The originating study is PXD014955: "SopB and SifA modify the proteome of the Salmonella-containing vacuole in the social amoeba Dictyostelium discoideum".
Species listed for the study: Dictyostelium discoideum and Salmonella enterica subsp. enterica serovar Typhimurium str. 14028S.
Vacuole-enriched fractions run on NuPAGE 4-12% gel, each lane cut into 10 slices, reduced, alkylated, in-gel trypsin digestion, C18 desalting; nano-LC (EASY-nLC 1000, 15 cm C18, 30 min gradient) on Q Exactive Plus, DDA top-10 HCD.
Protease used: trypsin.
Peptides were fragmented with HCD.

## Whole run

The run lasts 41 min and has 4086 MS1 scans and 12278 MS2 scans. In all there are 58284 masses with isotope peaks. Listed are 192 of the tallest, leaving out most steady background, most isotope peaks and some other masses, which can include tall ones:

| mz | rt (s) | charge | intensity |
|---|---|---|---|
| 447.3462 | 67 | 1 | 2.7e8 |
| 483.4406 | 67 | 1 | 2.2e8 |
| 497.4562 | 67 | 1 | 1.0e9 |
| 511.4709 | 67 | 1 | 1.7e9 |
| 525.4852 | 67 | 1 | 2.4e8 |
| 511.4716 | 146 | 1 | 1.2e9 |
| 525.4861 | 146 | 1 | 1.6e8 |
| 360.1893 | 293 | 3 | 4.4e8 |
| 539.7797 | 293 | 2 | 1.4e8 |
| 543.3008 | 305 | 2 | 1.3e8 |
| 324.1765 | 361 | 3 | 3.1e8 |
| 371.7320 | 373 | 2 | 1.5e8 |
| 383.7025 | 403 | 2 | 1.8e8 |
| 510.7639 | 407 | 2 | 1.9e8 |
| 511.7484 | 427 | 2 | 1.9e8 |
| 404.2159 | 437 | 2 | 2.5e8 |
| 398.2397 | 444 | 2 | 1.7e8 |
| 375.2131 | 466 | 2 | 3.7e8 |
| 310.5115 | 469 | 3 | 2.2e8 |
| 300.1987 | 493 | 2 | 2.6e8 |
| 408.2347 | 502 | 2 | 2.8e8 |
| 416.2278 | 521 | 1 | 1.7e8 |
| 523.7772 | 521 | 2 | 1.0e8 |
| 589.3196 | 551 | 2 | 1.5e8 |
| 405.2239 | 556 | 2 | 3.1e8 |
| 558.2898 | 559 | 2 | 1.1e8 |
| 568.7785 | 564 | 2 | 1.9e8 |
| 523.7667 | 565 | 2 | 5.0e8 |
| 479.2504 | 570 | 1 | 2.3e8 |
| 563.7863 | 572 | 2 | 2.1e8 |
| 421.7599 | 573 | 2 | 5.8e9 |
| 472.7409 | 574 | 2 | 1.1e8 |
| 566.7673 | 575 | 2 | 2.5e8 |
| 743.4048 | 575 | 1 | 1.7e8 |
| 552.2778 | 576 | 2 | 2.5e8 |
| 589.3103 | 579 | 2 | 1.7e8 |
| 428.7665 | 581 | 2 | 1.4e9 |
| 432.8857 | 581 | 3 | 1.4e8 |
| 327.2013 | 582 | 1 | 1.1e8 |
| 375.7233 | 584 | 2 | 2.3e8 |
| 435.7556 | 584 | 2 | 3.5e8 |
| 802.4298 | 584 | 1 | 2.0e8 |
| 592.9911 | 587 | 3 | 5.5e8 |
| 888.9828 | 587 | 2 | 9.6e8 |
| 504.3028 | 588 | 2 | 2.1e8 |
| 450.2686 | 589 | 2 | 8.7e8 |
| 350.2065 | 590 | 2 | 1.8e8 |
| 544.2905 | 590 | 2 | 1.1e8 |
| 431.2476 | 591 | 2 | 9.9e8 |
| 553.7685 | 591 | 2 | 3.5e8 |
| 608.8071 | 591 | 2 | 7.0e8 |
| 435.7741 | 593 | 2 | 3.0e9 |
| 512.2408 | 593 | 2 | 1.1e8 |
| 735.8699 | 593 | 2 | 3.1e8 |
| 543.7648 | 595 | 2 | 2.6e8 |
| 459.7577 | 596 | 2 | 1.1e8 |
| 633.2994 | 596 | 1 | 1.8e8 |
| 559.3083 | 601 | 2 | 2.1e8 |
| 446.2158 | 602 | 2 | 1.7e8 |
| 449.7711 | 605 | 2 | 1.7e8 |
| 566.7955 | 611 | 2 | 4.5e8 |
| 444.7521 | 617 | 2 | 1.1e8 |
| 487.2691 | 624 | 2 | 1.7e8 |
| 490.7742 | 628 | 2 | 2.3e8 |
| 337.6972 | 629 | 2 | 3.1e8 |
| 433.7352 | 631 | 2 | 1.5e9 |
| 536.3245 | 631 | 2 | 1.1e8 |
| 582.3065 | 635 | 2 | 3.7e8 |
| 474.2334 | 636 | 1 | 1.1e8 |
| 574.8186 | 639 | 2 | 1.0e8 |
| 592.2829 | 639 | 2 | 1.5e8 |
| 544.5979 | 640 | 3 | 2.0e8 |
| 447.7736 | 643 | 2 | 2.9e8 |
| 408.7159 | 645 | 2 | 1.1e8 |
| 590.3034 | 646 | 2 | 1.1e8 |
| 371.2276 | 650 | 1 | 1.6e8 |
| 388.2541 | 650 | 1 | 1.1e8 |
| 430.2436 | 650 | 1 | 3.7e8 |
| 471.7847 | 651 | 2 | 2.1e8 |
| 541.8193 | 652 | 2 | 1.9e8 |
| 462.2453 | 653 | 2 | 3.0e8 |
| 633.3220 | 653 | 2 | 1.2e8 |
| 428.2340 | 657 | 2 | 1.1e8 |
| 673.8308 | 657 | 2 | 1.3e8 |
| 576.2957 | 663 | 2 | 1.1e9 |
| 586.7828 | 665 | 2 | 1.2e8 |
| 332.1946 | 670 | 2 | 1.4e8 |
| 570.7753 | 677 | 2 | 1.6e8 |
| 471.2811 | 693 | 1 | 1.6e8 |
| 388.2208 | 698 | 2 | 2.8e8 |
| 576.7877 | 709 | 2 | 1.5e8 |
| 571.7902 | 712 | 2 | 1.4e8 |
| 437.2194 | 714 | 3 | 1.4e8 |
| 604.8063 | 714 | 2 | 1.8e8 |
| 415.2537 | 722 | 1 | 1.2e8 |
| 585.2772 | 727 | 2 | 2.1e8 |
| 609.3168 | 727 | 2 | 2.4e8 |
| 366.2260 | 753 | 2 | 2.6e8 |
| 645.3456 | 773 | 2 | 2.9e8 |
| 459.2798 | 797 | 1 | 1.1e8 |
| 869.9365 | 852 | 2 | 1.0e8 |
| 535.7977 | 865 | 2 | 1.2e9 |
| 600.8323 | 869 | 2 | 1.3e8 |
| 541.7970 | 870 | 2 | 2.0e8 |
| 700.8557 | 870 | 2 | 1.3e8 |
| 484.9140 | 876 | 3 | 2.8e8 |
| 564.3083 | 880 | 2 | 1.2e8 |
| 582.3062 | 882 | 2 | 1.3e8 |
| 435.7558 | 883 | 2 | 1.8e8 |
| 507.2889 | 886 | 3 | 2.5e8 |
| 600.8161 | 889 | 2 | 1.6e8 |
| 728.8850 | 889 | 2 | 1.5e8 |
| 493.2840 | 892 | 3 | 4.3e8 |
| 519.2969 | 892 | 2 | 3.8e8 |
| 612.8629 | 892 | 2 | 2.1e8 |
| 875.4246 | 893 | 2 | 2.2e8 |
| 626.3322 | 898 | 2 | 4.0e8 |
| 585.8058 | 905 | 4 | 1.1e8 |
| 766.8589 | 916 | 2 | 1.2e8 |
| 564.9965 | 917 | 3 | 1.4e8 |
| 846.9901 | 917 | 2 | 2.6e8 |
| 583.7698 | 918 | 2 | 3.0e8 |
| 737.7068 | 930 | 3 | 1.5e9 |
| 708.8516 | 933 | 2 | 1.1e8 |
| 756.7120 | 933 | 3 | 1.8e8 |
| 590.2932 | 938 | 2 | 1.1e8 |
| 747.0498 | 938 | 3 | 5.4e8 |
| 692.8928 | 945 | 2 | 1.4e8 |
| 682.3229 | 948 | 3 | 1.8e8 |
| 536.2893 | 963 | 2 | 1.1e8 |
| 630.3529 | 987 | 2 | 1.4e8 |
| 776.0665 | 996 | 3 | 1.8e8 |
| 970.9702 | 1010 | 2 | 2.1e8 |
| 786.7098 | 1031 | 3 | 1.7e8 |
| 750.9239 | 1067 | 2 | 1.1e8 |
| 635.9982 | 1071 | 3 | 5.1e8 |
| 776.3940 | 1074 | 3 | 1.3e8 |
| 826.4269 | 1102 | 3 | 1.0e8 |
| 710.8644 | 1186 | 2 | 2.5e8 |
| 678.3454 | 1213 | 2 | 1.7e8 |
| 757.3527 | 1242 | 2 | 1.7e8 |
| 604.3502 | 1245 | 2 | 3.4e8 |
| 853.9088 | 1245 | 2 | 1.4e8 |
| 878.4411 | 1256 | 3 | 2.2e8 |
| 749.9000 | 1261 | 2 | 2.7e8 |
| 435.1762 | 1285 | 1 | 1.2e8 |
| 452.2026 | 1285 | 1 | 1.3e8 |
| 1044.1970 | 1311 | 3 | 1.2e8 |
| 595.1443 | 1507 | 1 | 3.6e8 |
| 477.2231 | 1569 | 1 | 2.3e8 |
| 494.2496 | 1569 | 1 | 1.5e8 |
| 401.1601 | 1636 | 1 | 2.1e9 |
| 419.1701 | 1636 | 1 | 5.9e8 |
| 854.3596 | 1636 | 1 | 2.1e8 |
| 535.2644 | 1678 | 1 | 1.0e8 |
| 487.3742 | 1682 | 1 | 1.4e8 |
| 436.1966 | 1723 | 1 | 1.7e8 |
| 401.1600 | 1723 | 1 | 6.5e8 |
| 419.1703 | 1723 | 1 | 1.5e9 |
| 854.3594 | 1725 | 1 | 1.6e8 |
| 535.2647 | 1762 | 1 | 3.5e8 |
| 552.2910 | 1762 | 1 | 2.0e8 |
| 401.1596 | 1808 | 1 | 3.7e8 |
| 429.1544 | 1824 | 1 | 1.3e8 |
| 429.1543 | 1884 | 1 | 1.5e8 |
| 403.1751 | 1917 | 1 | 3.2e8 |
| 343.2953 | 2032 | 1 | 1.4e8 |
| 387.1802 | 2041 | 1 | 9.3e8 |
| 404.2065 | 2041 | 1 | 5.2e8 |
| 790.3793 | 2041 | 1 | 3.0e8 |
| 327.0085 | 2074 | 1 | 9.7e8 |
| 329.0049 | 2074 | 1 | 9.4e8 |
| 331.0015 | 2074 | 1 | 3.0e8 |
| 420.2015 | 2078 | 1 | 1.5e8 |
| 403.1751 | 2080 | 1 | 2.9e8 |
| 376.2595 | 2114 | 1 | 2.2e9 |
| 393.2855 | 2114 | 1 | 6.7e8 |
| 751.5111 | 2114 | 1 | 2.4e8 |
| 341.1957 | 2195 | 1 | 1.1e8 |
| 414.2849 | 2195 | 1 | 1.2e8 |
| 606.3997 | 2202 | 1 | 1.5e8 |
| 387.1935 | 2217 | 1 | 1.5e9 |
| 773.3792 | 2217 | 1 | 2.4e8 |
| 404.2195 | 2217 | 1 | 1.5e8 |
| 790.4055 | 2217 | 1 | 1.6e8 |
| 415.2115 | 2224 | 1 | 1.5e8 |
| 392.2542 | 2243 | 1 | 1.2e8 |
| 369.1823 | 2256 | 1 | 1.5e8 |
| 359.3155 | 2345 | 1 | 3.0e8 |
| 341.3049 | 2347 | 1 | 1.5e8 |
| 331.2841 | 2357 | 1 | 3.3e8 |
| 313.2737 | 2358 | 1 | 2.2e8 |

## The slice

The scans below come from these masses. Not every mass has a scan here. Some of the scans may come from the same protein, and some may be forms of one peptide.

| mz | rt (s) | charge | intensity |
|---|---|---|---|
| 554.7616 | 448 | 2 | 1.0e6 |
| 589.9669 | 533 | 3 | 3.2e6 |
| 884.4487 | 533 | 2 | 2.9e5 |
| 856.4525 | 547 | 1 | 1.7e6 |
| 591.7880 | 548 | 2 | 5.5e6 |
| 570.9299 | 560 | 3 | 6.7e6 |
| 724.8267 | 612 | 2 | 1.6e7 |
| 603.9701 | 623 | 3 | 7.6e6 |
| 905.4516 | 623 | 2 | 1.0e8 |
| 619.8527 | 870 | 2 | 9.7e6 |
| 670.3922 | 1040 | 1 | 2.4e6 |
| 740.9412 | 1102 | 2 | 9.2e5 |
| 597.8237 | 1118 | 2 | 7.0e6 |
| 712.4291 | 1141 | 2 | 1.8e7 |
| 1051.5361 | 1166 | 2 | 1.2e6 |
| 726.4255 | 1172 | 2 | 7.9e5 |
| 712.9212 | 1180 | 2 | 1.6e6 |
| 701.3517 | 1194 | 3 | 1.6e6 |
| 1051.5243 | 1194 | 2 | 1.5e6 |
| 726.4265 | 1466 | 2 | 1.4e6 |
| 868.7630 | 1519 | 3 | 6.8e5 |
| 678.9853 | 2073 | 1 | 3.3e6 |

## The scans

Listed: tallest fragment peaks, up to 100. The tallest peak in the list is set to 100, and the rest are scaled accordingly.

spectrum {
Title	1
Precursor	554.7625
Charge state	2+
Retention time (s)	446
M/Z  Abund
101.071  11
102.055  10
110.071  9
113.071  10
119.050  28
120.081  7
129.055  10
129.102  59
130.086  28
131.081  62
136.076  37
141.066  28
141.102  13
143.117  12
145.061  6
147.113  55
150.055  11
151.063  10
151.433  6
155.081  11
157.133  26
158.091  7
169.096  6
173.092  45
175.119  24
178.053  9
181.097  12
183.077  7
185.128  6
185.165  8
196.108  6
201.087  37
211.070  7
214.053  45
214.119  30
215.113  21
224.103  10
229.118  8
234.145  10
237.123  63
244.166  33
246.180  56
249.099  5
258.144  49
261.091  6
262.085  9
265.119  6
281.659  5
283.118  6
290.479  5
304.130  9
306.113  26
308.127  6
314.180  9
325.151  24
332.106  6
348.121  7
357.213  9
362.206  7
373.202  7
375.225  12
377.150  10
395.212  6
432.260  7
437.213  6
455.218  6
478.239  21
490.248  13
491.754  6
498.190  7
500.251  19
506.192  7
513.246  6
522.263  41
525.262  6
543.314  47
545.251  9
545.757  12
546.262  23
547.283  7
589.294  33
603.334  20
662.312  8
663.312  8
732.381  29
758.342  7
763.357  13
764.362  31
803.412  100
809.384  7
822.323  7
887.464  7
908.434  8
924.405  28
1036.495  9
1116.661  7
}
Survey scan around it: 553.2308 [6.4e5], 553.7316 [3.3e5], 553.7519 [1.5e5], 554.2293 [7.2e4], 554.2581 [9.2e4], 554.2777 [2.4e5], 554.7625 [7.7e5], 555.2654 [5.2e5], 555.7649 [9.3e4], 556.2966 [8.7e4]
Interpretation: [Carbamidomethyl]-TM[Oxidation]AEIDEVK (confidence 85%)
Protein: Vesicle-associated membrane protein 7B (vamp7B, Q86AQ7)
Annotation:
  803.412 y7
  131.081 a1
  129.102 y1-H2O
  246.180 y2
  147.113 y1
  732.381 y6
  130.086 y1-NH3
  306.113 b2
  603.334 y5
  490.248 y4
  545.757 p-H2O(2+)
  375.225 y3
  377.150 b3
  102.055 E immonium
  357.213 y3-H2O
  506.192 b4
  348.121 internal-M[Oxidation]AE

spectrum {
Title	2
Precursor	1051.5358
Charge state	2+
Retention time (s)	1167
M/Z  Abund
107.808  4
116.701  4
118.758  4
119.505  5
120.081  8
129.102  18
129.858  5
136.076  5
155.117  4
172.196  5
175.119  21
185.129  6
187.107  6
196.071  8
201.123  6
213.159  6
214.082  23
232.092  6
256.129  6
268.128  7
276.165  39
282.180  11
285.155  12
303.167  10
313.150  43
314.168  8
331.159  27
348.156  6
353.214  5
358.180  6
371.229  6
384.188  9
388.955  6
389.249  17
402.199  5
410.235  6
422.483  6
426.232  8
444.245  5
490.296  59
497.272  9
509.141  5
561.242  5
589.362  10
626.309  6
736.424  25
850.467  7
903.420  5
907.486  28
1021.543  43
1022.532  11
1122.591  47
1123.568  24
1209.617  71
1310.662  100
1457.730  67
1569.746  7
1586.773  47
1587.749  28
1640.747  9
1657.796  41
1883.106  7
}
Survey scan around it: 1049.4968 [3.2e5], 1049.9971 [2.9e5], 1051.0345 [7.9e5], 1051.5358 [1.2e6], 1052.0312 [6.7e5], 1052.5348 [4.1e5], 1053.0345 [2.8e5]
Interpretation: GSSVLAEFTSTNGNFVTITR isolated at M+1 (confidence 99%)
Protein: Vesicle-associated membrane protein 7B (vamp7B, Q86AQ7)
Annotation:
  1310.662 y12
  1209.617 y11
  1457.730 y13
  490.296 y4
  1586.773 y14
  1122.591 y10
  1021.543 y9
  313.150 b4-H2O
  1657.796 y15
  276.165 y2
  907.486 y8
  331.159 b4
  736.424 y6
  214.082 b3-H2O
  175.119 y1
  389.249 y3
  1022.532 y19(2+)
  303.167 a4
  589.362 y5
  497.272 b6-H2O
  426.232 b5-H2O
  120.081 F immonium
  314.168 internal-LAE
  1569.746 y14-NH3
  850.467 y7
  371.229 internal-SVLA
  232.092 b3
  201.123 internal-VT
  213.159 internal-VL
  187.107 internal-SV
  626.309 b7-H2O
  348.156 internal-AEF
  185.129 internal-LA
  444.245 b5

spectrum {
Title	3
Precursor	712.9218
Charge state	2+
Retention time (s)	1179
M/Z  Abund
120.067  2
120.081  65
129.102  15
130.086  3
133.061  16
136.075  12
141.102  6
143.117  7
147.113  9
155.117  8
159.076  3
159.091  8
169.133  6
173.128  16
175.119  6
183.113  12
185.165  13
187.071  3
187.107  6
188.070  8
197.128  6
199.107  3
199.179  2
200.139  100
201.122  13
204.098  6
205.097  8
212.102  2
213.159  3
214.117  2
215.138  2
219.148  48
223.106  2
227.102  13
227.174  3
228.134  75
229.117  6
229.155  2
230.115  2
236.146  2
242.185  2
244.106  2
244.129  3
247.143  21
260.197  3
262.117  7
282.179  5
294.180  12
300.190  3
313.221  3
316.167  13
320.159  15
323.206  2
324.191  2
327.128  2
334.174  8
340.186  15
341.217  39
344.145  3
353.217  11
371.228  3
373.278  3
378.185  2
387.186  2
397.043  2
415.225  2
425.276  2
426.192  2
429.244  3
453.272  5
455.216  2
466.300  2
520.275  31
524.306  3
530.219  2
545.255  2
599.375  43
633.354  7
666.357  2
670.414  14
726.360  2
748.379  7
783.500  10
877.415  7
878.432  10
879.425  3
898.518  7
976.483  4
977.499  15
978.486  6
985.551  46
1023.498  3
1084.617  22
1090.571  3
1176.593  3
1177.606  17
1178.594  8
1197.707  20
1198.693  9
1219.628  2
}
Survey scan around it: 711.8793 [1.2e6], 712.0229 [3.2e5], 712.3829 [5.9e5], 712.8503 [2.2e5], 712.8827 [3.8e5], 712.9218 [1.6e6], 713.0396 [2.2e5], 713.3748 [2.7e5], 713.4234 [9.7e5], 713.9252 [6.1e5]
Interpretation: NILVSDIAPQ[Deamidated]LLK (confidence 98%)
Protein: Vesicle-associated membrane protein 7B (vamp7B, Q86AQ7)
Annotation:
  200.139 a2
  228.134 b2
  985.551 y9
  599.375 y5
  341.217 b3
  1084.617 y10
  1197.707 y11
  340.186 internal-PQ[Deamidated]L
  129.102 y1-H2O
  670.414 y6
  783.500 y7
  147.113 y1
  898.518 y8
  282.179 internal-IAP
  453.272 internal-PQ[Deamidated]LL
  300.190 internal-LVS
  313.221 a3
  130.086 y1-NH3
  373.278 y3
  260.197 y2
  324.191 b3-NH3
  242.185 y2-H2O
  323.206 b3-H2O
  387.186 internal-SDIA

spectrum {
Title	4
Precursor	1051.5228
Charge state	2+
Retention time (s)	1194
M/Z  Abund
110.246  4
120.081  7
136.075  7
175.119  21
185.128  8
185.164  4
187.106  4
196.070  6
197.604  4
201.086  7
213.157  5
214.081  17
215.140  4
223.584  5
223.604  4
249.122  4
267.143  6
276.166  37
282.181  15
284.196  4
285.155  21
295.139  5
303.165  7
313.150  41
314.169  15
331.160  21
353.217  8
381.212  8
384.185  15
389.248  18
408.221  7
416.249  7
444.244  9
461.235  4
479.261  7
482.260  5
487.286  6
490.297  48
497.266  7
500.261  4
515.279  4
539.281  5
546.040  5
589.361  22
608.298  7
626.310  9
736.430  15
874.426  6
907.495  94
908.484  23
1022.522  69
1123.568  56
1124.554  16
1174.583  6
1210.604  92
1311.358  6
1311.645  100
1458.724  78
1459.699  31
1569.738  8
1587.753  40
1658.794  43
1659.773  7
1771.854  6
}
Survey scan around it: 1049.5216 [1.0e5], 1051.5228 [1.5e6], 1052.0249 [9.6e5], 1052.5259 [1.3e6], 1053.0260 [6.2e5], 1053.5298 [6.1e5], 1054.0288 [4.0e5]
Interpretation: GSSVLAEFTSTN[Deamidated]GNFVTITR (confidence 90%) / GSSVLAEFTSTNGN[Deamidated]FVTITR (confidence 5%)
Protein: Vesicle-associated membrane protein 7B (vamp7B, Q86AQ7)
Annotation, taking the likeliest candidate:
  1311.645 y12
  907.495 y8
  1210.604 y11
  1458.724 y13
  1022.522 y9
  1123.568 y10
  490.297 y4
  1658.794 y15
  313.150 b4-H2O
  1587.753 y14
  276.166 y2
  589.361 y5
  331.160 b4
  175.119 y1
  389.248 y3
  214.081 b3-H2O
  736.430 y6
  314.169 internal-LAE
  626.310 b7-H2O
  444.244 b5
  185.128 internal-LA
  1569.738 y14-H2O
  303.165 a4
  416.249 a5
  497.266 b6-H2O
  120.081 F immonium
  201.086 internal-AE
  487.286 a6
  1771.854 y16
  874.426 b9-H2O
  213.157 internal-VL
  515.279 b6
  215.140 internal-TI
  461.235 internal-LAEF
  284.196 internal-VLA
  185.164 internal-VL-CO
  187.106 internal-SV
  249.122 internal-FT

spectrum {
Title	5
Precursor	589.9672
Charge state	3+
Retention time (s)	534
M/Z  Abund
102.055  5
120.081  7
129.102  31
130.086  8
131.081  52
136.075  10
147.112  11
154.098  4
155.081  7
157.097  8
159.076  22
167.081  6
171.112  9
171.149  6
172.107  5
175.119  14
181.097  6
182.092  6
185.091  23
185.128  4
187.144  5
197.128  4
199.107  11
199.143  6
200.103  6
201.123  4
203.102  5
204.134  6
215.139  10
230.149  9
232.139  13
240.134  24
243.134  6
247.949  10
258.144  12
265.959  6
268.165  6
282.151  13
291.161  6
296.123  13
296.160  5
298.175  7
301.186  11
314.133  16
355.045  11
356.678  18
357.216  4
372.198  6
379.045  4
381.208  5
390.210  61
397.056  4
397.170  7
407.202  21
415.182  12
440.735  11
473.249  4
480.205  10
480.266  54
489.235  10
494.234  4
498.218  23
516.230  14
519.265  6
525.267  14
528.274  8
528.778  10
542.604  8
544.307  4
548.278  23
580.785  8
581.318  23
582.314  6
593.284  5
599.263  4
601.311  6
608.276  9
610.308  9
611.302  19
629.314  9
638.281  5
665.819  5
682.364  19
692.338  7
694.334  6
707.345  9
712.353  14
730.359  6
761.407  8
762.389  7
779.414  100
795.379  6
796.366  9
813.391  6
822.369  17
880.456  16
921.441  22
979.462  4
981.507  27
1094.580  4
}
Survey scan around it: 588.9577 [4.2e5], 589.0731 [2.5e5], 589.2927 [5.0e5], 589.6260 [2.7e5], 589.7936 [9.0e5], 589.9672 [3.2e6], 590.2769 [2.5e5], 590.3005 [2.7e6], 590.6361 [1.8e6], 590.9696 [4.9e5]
Interpretation: SAPSETTITTPTTPAHR (confidence 99%)
Protein: RNA-binding region RNP-1 domain-containing protein (DDB_G0284167, Q54Q30)
Annotation:
  779.414 y7
  390.210 y7(2+)
  480.266 y4
  131.081 a2
  981.507 y9
  581.318 y5
  159.076 b2
  407.202 internal-TPAH
  682.364 y6
  880.456 y8
  314.133 internal-PSE
  516.230 internal-PSETT
  175.119 y1
  282.151 y5-H2O(2+)
  296.123 internal-PSE-H2O
  415.182 internal-PSET
  440.735 y8(2+)
  629.314 internal-PSETTI
  761.407 y7-H2O
  762.389 y7-NH3
  291.161 y5(2+)
  381.208 y7-H2O(2+)
  102.055 E immonium
  1094.580 y10

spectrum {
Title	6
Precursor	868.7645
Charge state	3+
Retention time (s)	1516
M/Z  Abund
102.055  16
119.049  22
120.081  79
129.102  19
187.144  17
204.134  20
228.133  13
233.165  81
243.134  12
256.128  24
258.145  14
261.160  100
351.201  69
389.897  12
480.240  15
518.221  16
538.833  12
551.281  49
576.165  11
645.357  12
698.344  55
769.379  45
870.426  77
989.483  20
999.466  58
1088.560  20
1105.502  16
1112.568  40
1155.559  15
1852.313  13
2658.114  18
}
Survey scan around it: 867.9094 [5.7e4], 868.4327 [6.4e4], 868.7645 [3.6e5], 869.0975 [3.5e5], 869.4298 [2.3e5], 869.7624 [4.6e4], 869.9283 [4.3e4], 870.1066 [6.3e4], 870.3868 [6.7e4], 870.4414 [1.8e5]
Interpretation: IFVGN[Deamidated]LTENVESSTLETAFAEFGK (confidence 85%) / IFVGNLTEN[Deamidated]VESSTLETAFAEFGK (confidence 5%)
Protein: RNA-binding region RNP-1 domain-containing protein (DDB_G0284167, Q54Q30)
Annotation, taking the likeliest candidate:
  261.160 b2
  233.165 a2
  120.081 F immonium
  870.426 y8
  351.201 y3
  999.466 y9
  698.344 y6
  551.281 y5
  769.379 y7
  1112.568 y10
  204.134 y2
  1088.560 b10
  989.483 b9
  129.102 y1-H2O
  102.055 E immonium
  480.240 y4
  645.357 b6
  243.134 internal-LE

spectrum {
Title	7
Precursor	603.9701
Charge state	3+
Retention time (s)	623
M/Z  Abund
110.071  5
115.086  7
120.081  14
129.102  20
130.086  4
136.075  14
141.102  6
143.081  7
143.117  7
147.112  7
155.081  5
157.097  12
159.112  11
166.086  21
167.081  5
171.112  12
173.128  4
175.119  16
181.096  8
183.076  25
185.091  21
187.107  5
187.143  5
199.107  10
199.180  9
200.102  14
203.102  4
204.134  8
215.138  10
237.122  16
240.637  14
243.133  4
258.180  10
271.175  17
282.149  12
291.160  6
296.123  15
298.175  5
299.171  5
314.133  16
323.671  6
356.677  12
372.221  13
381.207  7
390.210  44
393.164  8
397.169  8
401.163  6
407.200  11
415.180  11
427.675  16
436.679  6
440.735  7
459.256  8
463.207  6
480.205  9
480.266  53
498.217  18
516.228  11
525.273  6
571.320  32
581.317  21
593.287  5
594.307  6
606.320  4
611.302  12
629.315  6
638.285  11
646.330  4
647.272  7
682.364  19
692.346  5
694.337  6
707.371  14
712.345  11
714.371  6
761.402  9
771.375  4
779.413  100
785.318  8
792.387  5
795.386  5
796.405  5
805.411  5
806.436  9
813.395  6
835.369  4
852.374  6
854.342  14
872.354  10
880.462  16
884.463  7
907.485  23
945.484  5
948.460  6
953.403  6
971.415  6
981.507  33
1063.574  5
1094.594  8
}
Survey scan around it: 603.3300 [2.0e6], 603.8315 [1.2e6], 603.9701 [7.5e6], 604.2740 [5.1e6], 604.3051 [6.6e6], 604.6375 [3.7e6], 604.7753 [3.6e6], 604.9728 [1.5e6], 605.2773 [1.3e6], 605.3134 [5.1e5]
Compared with scan 5, the neutral mass is about 42.01 Da heavier. Shared peaks include that scan's y5(2+), y6, y7, y7(2+), y8, y8(2+), y9 and y10.
Interpretation: [Acetyl]-SAPSETTITTPTTPAHR (confidence 99%)
Protein: RNA-binding region RNP-1 domain-containing protein (DDB_G0284167, Q54Q30)
Annotation:
  779.413 y7
  480.266 y4
  390.210 y7(2+)
  981.507 y9
  183.076 b2-H2O
  581.317 y5
  682.364 y6
  880.462 y8
  175.119 y1
  314.133 internal-PSE
  296.123 internal-PSE-H2O
  240.637 y4(2+)
  516.228 internal-PSETT
  407.200 internal-TPAH
  415.180 internal-PSET
  761.402 y7-H2O
  1094.594 y10
  381.207 y7-H2O(2+)
  440.735 y8(2+)
  629.315 internal-PSETTI
  291.160 y5(2+)
  110.071 H immonium
  805.411 y15(2+)
  796.405 y15-H2O(2+)

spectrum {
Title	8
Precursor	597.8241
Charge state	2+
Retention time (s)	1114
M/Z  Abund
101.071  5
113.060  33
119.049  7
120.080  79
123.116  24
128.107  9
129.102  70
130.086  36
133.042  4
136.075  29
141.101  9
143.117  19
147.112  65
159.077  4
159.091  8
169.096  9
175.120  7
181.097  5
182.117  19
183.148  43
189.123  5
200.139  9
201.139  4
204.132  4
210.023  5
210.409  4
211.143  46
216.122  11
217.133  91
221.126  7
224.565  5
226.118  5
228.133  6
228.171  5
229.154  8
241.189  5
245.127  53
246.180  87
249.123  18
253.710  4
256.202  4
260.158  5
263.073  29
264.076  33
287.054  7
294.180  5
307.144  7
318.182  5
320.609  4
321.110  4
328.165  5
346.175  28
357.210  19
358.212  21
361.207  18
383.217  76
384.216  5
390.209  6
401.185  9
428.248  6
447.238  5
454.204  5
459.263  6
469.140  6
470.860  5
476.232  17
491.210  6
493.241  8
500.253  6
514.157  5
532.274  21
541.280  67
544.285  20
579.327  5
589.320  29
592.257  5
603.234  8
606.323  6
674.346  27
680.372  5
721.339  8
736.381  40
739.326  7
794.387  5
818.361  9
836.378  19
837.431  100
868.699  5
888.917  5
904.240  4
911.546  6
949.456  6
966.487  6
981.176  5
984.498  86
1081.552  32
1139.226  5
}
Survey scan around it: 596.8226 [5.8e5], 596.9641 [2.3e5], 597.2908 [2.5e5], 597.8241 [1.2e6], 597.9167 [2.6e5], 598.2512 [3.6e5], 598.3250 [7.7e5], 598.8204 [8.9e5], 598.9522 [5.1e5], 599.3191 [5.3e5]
Interpretation: IPFTFLDDVK (confidence 99%)
Protein: Vesicle-associated membrane protein 7B (vamp7B, Q86AQ7)
Annotation:
  837.431 y7
  217.133 internal-PF-CO
  246.180 y2
  984.498 y8
  120.080 F immonium
  129.102 y1-H2O
  541.280 y9(2+)
  147.112 y1
  245.127 internal-PF
  211.143 b2
  183.148 a2
  736.381 y6
  130.086 y1-NH3
  1081.552 y9
  589.320 y5
  346.175 internal-PFT
  358.212 b3
  532.274 y9-H2O(2+)
  249.123 internal-FT
  361.207 y3
  476.232 y4
  493.241 internal-PFTF
  229.154 y2-NH3
  221.126 internal-FT-CO
  966.487 y8-H2O
  606.323 b5
  491.210 internal-FLDD
  949.456 b8
  459.263 b4
  328.165 internal-PFT-H2O
  228.171 y2-H2O

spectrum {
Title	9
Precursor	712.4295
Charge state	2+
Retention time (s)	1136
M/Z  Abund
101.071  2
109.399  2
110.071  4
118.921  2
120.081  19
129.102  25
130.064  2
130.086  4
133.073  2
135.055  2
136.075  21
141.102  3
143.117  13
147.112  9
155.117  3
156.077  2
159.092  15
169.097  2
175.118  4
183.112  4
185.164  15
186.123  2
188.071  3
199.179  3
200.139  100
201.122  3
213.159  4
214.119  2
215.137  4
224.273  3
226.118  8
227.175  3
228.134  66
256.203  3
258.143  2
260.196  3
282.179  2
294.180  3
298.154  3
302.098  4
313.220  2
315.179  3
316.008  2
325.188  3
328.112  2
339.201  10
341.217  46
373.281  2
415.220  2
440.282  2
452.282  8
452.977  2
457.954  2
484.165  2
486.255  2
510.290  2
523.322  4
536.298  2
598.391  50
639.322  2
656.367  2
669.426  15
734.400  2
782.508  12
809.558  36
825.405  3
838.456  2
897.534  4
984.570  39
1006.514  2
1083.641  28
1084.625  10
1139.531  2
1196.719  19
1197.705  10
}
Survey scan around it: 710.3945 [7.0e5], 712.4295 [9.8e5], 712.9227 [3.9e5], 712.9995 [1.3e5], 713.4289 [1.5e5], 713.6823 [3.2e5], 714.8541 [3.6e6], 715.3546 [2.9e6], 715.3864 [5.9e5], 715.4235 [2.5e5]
Relative to scan 3, the neutral mass is about 0.98 Da lighter. Shared peaks include that scan's b2, b3, y1, y2 and y3. Moved by the same mass: scan 3's y5 to 598.391, y6 to 669.426, y7 to 782.508, y8 to 897.534, y9 to 984.570.
Interpretation: NILVSDIAPQLLK (confidence 99%)
Protein: Vesicle-associated membrane protein 7B (vamp7B, Q86AQ7)
Annotation:
  200.139 a2
  228.134 b2
  598.391 y5
  341.217 b3
  984.570 y9
  1083.641 y10
  129.102 y1-H2O
  1196.719 y11
  185.164 internal-LV-CO
  669.426 y6
  782.508 y7
  339.201 internal-PQL
  147.112 y1
  452.282 internal-PQLL
  226.118 internal-PQ
  130.086 y1-NH3
  897.534 y8
  213.159 internal-LV
  141.102 internal-AP-CO
  199.179 internal-IL-CO
  260.196 y2
  227.175 internal-IL
  415.220 internal-LVSD
  313.220 a3
  282.179 internal-IAP
  169.097 internal-AP
  101.071 Q immonium
  440.282 b4
  373.281 y3
  510.290 b5-NH3

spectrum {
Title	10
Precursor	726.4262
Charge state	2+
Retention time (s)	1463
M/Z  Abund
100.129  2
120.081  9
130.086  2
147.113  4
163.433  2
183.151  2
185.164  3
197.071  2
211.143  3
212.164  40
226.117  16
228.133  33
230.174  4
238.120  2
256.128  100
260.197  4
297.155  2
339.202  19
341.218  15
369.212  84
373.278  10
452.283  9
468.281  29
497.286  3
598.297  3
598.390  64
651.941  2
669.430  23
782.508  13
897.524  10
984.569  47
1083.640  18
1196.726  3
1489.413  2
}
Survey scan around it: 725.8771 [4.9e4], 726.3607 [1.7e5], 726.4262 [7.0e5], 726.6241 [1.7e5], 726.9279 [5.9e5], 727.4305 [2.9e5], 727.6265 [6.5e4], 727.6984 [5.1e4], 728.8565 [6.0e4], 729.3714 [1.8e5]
Against scan 9, the neutral mass is about 27.99 Da heavier. Recurring here: scan 9's y2, y3, y5, y6, y7, y9, y10 and y11. Shifted by that mass: scan 9's b2 to 256.128, b3 to 369.212, b4 to 468.281.
Interpretation: [Formyl]-NILVSDIAPQLLK (confidence 90%)
Protein: Vesicle-associated membrane protein 7B (vamp7B, Q86AQ7)
Annotation:
  256.128 b2
  369.212 b3
  598.390 y5
  984.569 y9
  228.133 a2
  468.281 b4
  669.430 y6
  339.202 internal-PQL
  1083.640 y10
  226.117 internal-PQ
  341.218 a3
  782.508 y7
  373.278 y3
  452.283 internal-PQLL
  147.113 y1
  260.197 y2
  1196.726 y11
  130.086 y1-NH3
  297.155 internal-APQ
  238.120 b2-H2O

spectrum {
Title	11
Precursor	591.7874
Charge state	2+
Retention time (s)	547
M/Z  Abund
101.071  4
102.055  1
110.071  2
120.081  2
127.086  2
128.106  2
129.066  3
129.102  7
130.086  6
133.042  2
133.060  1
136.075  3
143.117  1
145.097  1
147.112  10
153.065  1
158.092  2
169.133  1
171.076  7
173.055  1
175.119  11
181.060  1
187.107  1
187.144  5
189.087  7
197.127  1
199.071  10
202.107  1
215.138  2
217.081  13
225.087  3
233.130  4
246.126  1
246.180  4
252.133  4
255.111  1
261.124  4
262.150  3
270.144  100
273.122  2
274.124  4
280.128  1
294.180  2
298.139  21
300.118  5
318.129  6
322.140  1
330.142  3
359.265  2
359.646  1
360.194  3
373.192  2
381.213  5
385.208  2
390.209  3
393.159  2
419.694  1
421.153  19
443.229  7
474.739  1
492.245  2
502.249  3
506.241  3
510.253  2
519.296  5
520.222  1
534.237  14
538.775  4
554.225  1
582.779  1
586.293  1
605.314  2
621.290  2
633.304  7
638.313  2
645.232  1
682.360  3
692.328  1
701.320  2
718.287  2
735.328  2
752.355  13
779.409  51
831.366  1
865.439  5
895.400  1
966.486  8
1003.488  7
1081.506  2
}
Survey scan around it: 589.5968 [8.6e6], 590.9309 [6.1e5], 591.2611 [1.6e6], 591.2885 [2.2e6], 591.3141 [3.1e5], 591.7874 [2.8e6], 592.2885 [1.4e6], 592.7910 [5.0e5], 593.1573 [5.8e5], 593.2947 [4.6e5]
Interpretation: TDTLNQQ[Deamidated]SFK (confidence 95%)
Protein: Vesicle-associated membrane protein 7B (vamp7B, Q86AQ7)
Annotation:
  217.081 b2
  752.355 y6
  147.112 y1
  199.071 b2-H2O
  966.486 y8
  189.087 a2
  129.102 y1-H2O
  130.086 y1-NH3
  318.129 b3
  865.439 y7
  381.213 y3
  300.118 b3-H2O
  101.071 Q immonium
  638.313 y5
  120.081 F immonium
  294.180 y2
  621.290 y5-NH3
  1081.506 y9
  510.253 y4
  735.328 y6-NH3
  492.245 y4-H2O
  582.779 p-H2O(2+)
  474.739 y8-H2O(2+)

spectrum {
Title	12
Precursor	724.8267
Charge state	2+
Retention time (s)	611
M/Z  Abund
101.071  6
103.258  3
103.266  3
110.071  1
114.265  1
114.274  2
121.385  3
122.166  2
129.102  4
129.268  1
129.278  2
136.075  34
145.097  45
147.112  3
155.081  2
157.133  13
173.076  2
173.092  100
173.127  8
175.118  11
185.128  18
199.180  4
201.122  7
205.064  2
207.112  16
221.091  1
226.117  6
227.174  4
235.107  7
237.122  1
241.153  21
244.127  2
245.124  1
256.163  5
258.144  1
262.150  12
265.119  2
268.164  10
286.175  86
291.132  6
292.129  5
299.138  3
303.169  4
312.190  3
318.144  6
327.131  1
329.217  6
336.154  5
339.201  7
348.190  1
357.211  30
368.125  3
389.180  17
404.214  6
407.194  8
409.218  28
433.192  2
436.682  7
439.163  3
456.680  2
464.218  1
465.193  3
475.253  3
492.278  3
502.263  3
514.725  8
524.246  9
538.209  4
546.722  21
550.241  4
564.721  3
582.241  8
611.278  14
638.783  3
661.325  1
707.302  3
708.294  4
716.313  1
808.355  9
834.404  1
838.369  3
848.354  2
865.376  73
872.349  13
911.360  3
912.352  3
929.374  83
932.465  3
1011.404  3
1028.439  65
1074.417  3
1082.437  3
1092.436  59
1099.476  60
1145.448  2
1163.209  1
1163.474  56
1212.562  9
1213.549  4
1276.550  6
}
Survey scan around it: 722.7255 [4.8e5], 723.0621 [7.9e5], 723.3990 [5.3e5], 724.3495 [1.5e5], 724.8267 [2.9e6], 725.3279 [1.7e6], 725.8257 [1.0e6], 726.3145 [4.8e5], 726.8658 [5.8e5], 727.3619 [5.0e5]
Interpretation: TAIAYGM[Oxidation]NSDFSR (confidence 99%)
Protein: Vesicle-associated membrane protein 7B (vamp7B, Q86AQ7)
Annotation:
  173.092 b2
  286.175 b3
  929.374 y8
  865.376 y8-CH4SO
  1028.439 y9-CH4SO
  1099.476 y10-CH4SO
  1092.436 y9
  1163.474 y10
  145.097 a2
  136.075 Y immonium
  357.211 b4
  409.218 y3
  546.722 y9(2+)
  185.128 internal-AI
  207.112 internal-AY-CO
  611.278 y5
  157.133 internal-AI-CO
  872.349 y7
  262.150 y2
  175.118 y1
  268.164 b3-H2O
  524.246 y4
  808.355 y7-CH4SO
  1212.562 y11-CH4SO
  514.725 y9-CH4SO(2+)
  582.241 y10(2+)
  436.682 y7(2+)
  235.107 internal-AY
  339.201 b4-H2O
  329.217 a4
  1276.550 y11
  256.163 internal-AIA
  292.129 internal-AYG
  708.294 y6-NH3
  538.209 y9-NH3(2+)
  550.241 y10-CH4SO(2+)
  465.193 y8(2+)
  838.369 b8
  638.783 y11(2+)
  368.125 internal-YGM[Oxidation]
  502.263 b5-H2O
  1074.417 y9-H2O
  439.163 internal-AYGM[Oxidation]
  912.352 y8-NH3
  911.360 y8-H2O
  707.302 y6-H2O
  205.064 internal-GM[Oxidation]
  433.192 y8-CH4SO(2+)
  456.680 y8-NH3(2+)
  155.081 b2-H2O
  221.091 internal-YG
  348.190 internal-IAY
  245.124 y2-NH3
  716.313 p-NH3(2+)

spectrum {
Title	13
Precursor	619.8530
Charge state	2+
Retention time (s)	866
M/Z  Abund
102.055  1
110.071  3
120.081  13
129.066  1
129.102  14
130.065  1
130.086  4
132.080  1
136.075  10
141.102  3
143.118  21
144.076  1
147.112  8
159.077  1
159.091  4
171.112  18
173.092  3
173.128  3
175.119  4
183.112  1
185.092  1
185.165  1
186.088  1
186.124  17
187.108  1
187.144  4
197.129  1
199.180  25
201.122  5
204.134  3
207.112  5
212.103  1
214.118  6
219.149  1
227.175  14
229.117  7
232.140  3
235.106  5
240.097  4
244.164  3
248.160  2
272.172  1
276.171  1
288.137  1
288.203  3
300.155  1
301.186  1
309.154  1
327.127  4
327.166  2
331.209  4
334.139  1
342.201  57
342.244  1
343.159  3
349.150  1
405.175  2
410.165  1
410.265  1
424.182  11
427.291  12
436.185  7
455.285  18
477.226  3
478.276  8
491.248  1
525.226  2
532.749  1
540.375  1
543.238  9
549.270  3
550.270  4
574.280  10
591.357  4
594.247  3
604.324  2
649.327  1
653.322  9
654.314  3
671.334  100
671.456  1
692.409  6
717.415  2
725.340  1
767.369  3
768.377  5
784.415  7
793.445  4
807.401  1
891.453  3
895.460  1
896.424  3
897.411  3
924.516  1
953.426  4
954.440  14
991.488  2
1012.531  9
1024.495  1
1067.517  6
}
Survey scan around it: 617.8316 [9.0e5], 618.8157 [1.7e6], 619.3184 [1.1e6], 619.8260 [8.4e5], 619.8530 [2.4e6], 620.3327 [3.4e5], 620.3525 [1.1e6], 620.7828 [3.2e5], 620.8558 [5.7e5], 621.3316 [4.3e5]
Interpretation: ILDLIPPNDTK (confidence 99%)
Protein: Vesicle-associated membrane protein 7B (vamp7B, Q86AQ7)
Annotation:
  671.334 y6
  342.201 b3
  199.180 a2
  455.285 b4
  227.175 b2
  129.102 y1-H2O
  427.291 a4
  424.182 internal-PPND
  574.280 y5
  653.322 y6-H2O
  1012.531 y9
  147.112 y1
  229.117 internal-LD
  784.415 y7
  201.122 internal-LD-CO
  327.127 internal-PND
  130.086 y1-NH3
  654.314 y6-NH3
  477.226 y4
  525.226 internal-PPNDT
  248.160 y2
  327.166 y6-H2O(2+)
  212.103 internal-PN
  309.154 internal-PPN

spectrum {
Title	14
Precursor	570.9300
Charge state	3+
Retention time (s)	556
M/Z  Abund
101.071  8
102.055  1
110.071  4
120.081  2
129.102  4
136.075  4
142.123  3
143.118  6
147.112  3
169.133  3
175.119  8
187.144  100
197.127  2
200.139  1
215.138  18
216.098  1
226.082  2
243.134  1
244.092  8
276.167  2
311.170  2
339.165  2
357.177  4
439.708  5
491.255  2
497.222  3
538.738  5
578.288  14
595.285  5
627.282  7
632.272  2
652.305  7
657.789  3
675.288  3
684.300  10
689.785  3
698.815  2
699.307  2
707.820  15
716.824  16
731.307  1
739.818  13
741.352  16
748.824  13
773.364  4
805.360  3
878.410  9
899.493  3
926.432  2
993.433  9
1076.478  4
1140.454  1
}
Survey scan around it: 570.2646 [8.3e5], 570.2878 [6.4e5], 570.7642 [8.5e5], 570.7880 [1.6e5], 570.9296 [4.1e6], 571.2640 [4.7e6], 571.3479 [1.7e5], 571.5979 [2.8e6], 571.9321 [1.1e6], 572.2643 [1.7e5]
Interpretation: TLENLM[Oxidation]DHYSNTTR (confidence 99%)
Protein: Vesicle-associated membrane protein 7B (vamp7B, Q86AQ7)
Annotation:
  187.144 a2
  215.138 b2
  716.824 y12-CH4SO(2+)
  741.352 y6
  578.288 y5
  748.824 y12(2+)
  739.818 y12-H2O(2+)
  684.300 y11(2+)
  878.410 y7
  993.433 y8
  244.092 internal-EN
  175.119 y1
  627.282 y10(2+)
  652.305 y11-CH4SO(2+)
  439.708 y7(2+)
  595.285 y10-CH4SO(2+)
  136.075 Y immonium
  110.071 H immonium
  1076.478 y9-CH4SO
  773.364 y13-CH4SO(2+)
  357.177 internal-LEN
  497.222 y8(2+)
  805.360 y13(2+)
  339.165 internal-LEN-H2O
  197.127 b2-H2O
  226.082 internal-EN-H2O
  491.255 y4
  276.167 y2
  216.098 internal-NT
  102.055 E immonium
  243.134 internal-LE

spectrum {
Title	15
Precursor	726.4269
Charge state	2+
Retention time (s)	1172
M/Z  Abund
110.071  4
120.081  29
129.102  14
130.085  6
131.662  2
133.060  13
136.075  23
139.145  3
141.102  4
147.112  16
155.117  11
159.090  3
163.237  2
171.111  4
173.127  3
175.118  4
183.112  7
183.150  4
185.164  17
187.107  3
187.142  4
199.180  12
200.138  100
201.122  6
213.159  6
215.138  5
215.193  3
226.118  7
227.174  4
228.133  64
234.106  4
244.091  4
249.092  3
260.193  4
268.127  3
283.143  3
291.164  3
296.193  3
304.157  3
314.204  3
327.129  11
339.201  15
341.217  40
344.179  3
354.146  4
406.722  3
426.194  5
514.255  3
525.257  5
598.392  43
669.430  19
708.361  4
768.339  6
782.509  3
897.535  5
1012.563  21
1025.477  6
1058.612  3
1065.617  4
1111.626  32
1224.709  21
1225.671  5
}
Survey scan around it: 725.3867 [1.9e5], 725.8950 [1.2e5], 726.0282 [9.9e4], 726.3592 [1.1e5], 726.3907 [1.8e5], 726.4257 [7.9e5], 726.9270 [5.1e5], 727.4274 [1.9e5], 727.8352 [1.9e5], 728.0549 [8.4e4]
The same precursor as scan 10, but 5 min earlier. A modification may sit on another residue here, which would move the fragments between the two sites. The peaks in common include scan 10's y1, y2, y5, y6 and y7.
Interpretation: NILVS[Formyl]DIAPQLLK (confidence 90%)
Protein: Vesicle-associated membrane protein 7B (vamp7B, Q86AQ7)
Annotation:
  200.138 a2
  228.133 b2
  598.392 y5
  341.217 b3
  1111.626 y10
  1224.709 y11
  1012.563 y9
  669.430 y6
  185.164 internal-LV-CO
  147.112 y1
  339.201 internal-PQL
  129.102 y1-H2O
  199.180 internal-IL-CO
  226.118 internal-PQ
  130.085 y1-NH3
  213.159 internal-LV
  897.535 y8
  227.174 internal-IL
  260.193 y2
  782.509 y7

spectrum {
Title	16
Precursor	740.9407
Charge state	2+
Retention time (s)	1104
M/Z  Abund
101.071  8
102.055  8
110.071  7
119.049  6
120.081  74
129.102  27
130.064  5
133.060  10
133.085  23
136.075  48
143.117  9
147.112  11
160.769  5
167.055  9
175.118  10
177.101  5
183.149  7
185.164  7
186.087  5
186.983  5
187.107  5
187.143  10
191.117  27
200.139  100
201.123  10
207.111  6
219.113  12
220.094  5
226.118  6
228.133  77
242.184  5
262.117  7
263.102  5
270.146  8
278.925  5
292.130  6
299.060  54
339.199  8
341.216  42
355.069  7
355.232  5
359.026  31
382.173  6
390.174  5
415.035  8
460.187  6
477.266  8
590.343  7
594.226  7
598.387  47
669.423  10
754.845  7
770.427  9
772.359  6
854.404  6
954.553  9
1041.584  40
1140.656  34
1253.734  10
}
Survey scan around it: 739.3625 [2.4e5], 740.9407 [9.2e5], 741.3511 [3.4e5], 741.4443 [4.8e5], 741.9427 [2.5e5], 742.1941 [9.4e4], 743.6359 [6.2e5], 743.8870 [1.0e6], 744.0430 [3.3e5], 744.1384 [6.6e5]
Relative to scan 9, the neutral mass is about 57.02 Da heavier. The peaks in common include that scan's b2, b3, y1, y5 and y6. Moved by the same mass: scan 9's y8 to 954.553, y9 to 1041.584, y10 to 1140.656, y11 to 1253.734.
Interpretation: NILVSD[Carbamidomethyl]IAPQLLK (confidence 75%)
Protein: Vesicle-associated membrane protein 7B (vamp7B, Q86AQ7), if the peptide is right
Annotation:
  200.139 a2
  228.133 b2
  598.387 y5
  341.216 b3
  1041.584 y9
  1140.656 y10
  129.102 y1-H2O
  147.112 y1
  669.423 y6
  1253.734 y11
  954.553 y8
  339.199 internal-PQL
  101.071 Q immonium
  355.232 internal-QLL
  242.184 y2-H2O

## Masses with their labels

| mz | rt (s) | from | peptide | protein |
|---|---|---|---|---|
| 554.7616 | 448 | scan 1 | [Carbamidomethyl]-TM[Oxidation]AEIDEVK | vamp7B |
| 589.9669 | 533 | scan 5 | SAPSETTITTPTTPAHR | RNA-binding region RNP-1 domain-containing protein (Q54Q30) |
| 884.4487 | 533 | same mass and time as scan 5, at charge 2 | SAPSETTITTPTTPAHR | RNA-binding region RNP-1 domain-containing protein (Q54Q30) |
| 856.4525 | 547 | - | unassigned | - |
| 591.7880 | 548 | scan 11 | TDTLNQQ[Deamidated]SFK | vamp7B |
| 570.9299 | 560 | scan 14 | TLENLM[Oxidation]DHYSNTTR | vamp7B |
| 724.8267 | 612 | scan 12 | TAIAYGM[Oxidation]NSDFSR | vamp7B |
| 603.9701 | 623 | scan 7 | [Acetyl]-SAPSETTITTPTTPAHR | RNA-binding region RNP-1 domain-containing protein (Q54Q30) |
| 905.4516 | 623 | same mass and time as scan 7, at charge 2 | [Acetyl]-SAPSETTITTPTTPAHR | RNA-binding region RNP-1 domain-containing protein (Q54Q30) |
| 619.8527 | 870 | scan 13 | ILDLIPPNDTK | vamp7B |
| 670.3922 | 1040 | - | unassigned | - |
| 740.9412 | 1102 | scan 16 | NILVSD[Carbamidomethyl]IAPQLLK (uncertain) | vamp7B, if the peptide is right |
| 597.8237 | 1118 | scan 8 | IPFTFLDDVK | vamp7B |
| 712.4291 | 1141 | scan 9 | NILVSDIAPQLLK | vamp7B |
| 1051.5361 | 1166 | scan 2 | GSSVLAEFTSTNGNFVTITR isolated at M+1 | vamp7B |
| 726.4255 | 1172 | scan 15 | NILVS[Formyl]DIAPQLLK | vamp7B |
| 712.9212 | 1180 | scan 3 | NILVSDIAPQ[Deamidated]LLK | vamp7B |
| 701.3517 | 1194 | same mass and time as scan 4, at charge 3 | GSSVLAEFTSTN[Deamidated]GNFVTITR (site uncertain) | vamp7B |
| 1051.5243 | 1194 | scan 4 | GSSVLAEFTSTN[Deamidated]GNFVTITR (site uncertain) | vamp7B |
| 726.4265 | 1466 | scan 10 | [Formyl]-NILVSDIAPQLLK | vamp7B |
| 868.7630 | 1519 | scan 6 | IFVGN[Deamidated]LTENVESSTLETAFAEFGK (site uncertain) | RNA-binding region RNP-1 domain-containing protein (Q54Q30) |
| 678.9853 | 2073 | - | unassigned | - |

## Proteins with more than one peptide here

- Scans 1, 2, 3, 4, 8, 9, 10, 11, 12, 13, 14 and 15: 8 peptides of Vesicle-associated membrane protein 7B (vamp7B, Q86AQ7). These scans cover residues 11-30, 32-42, 74-83, 96-122, 129-150 and 162-171 of its 260 residues. Scan 16 may belong here too.
- Scans 5, 6 and 7: 2 peptides of RNA-binding region RNP-1 domain-containing protein (DDB_G0284167, Q54Q30). These scans cover residues 2-42 of its 293 residues.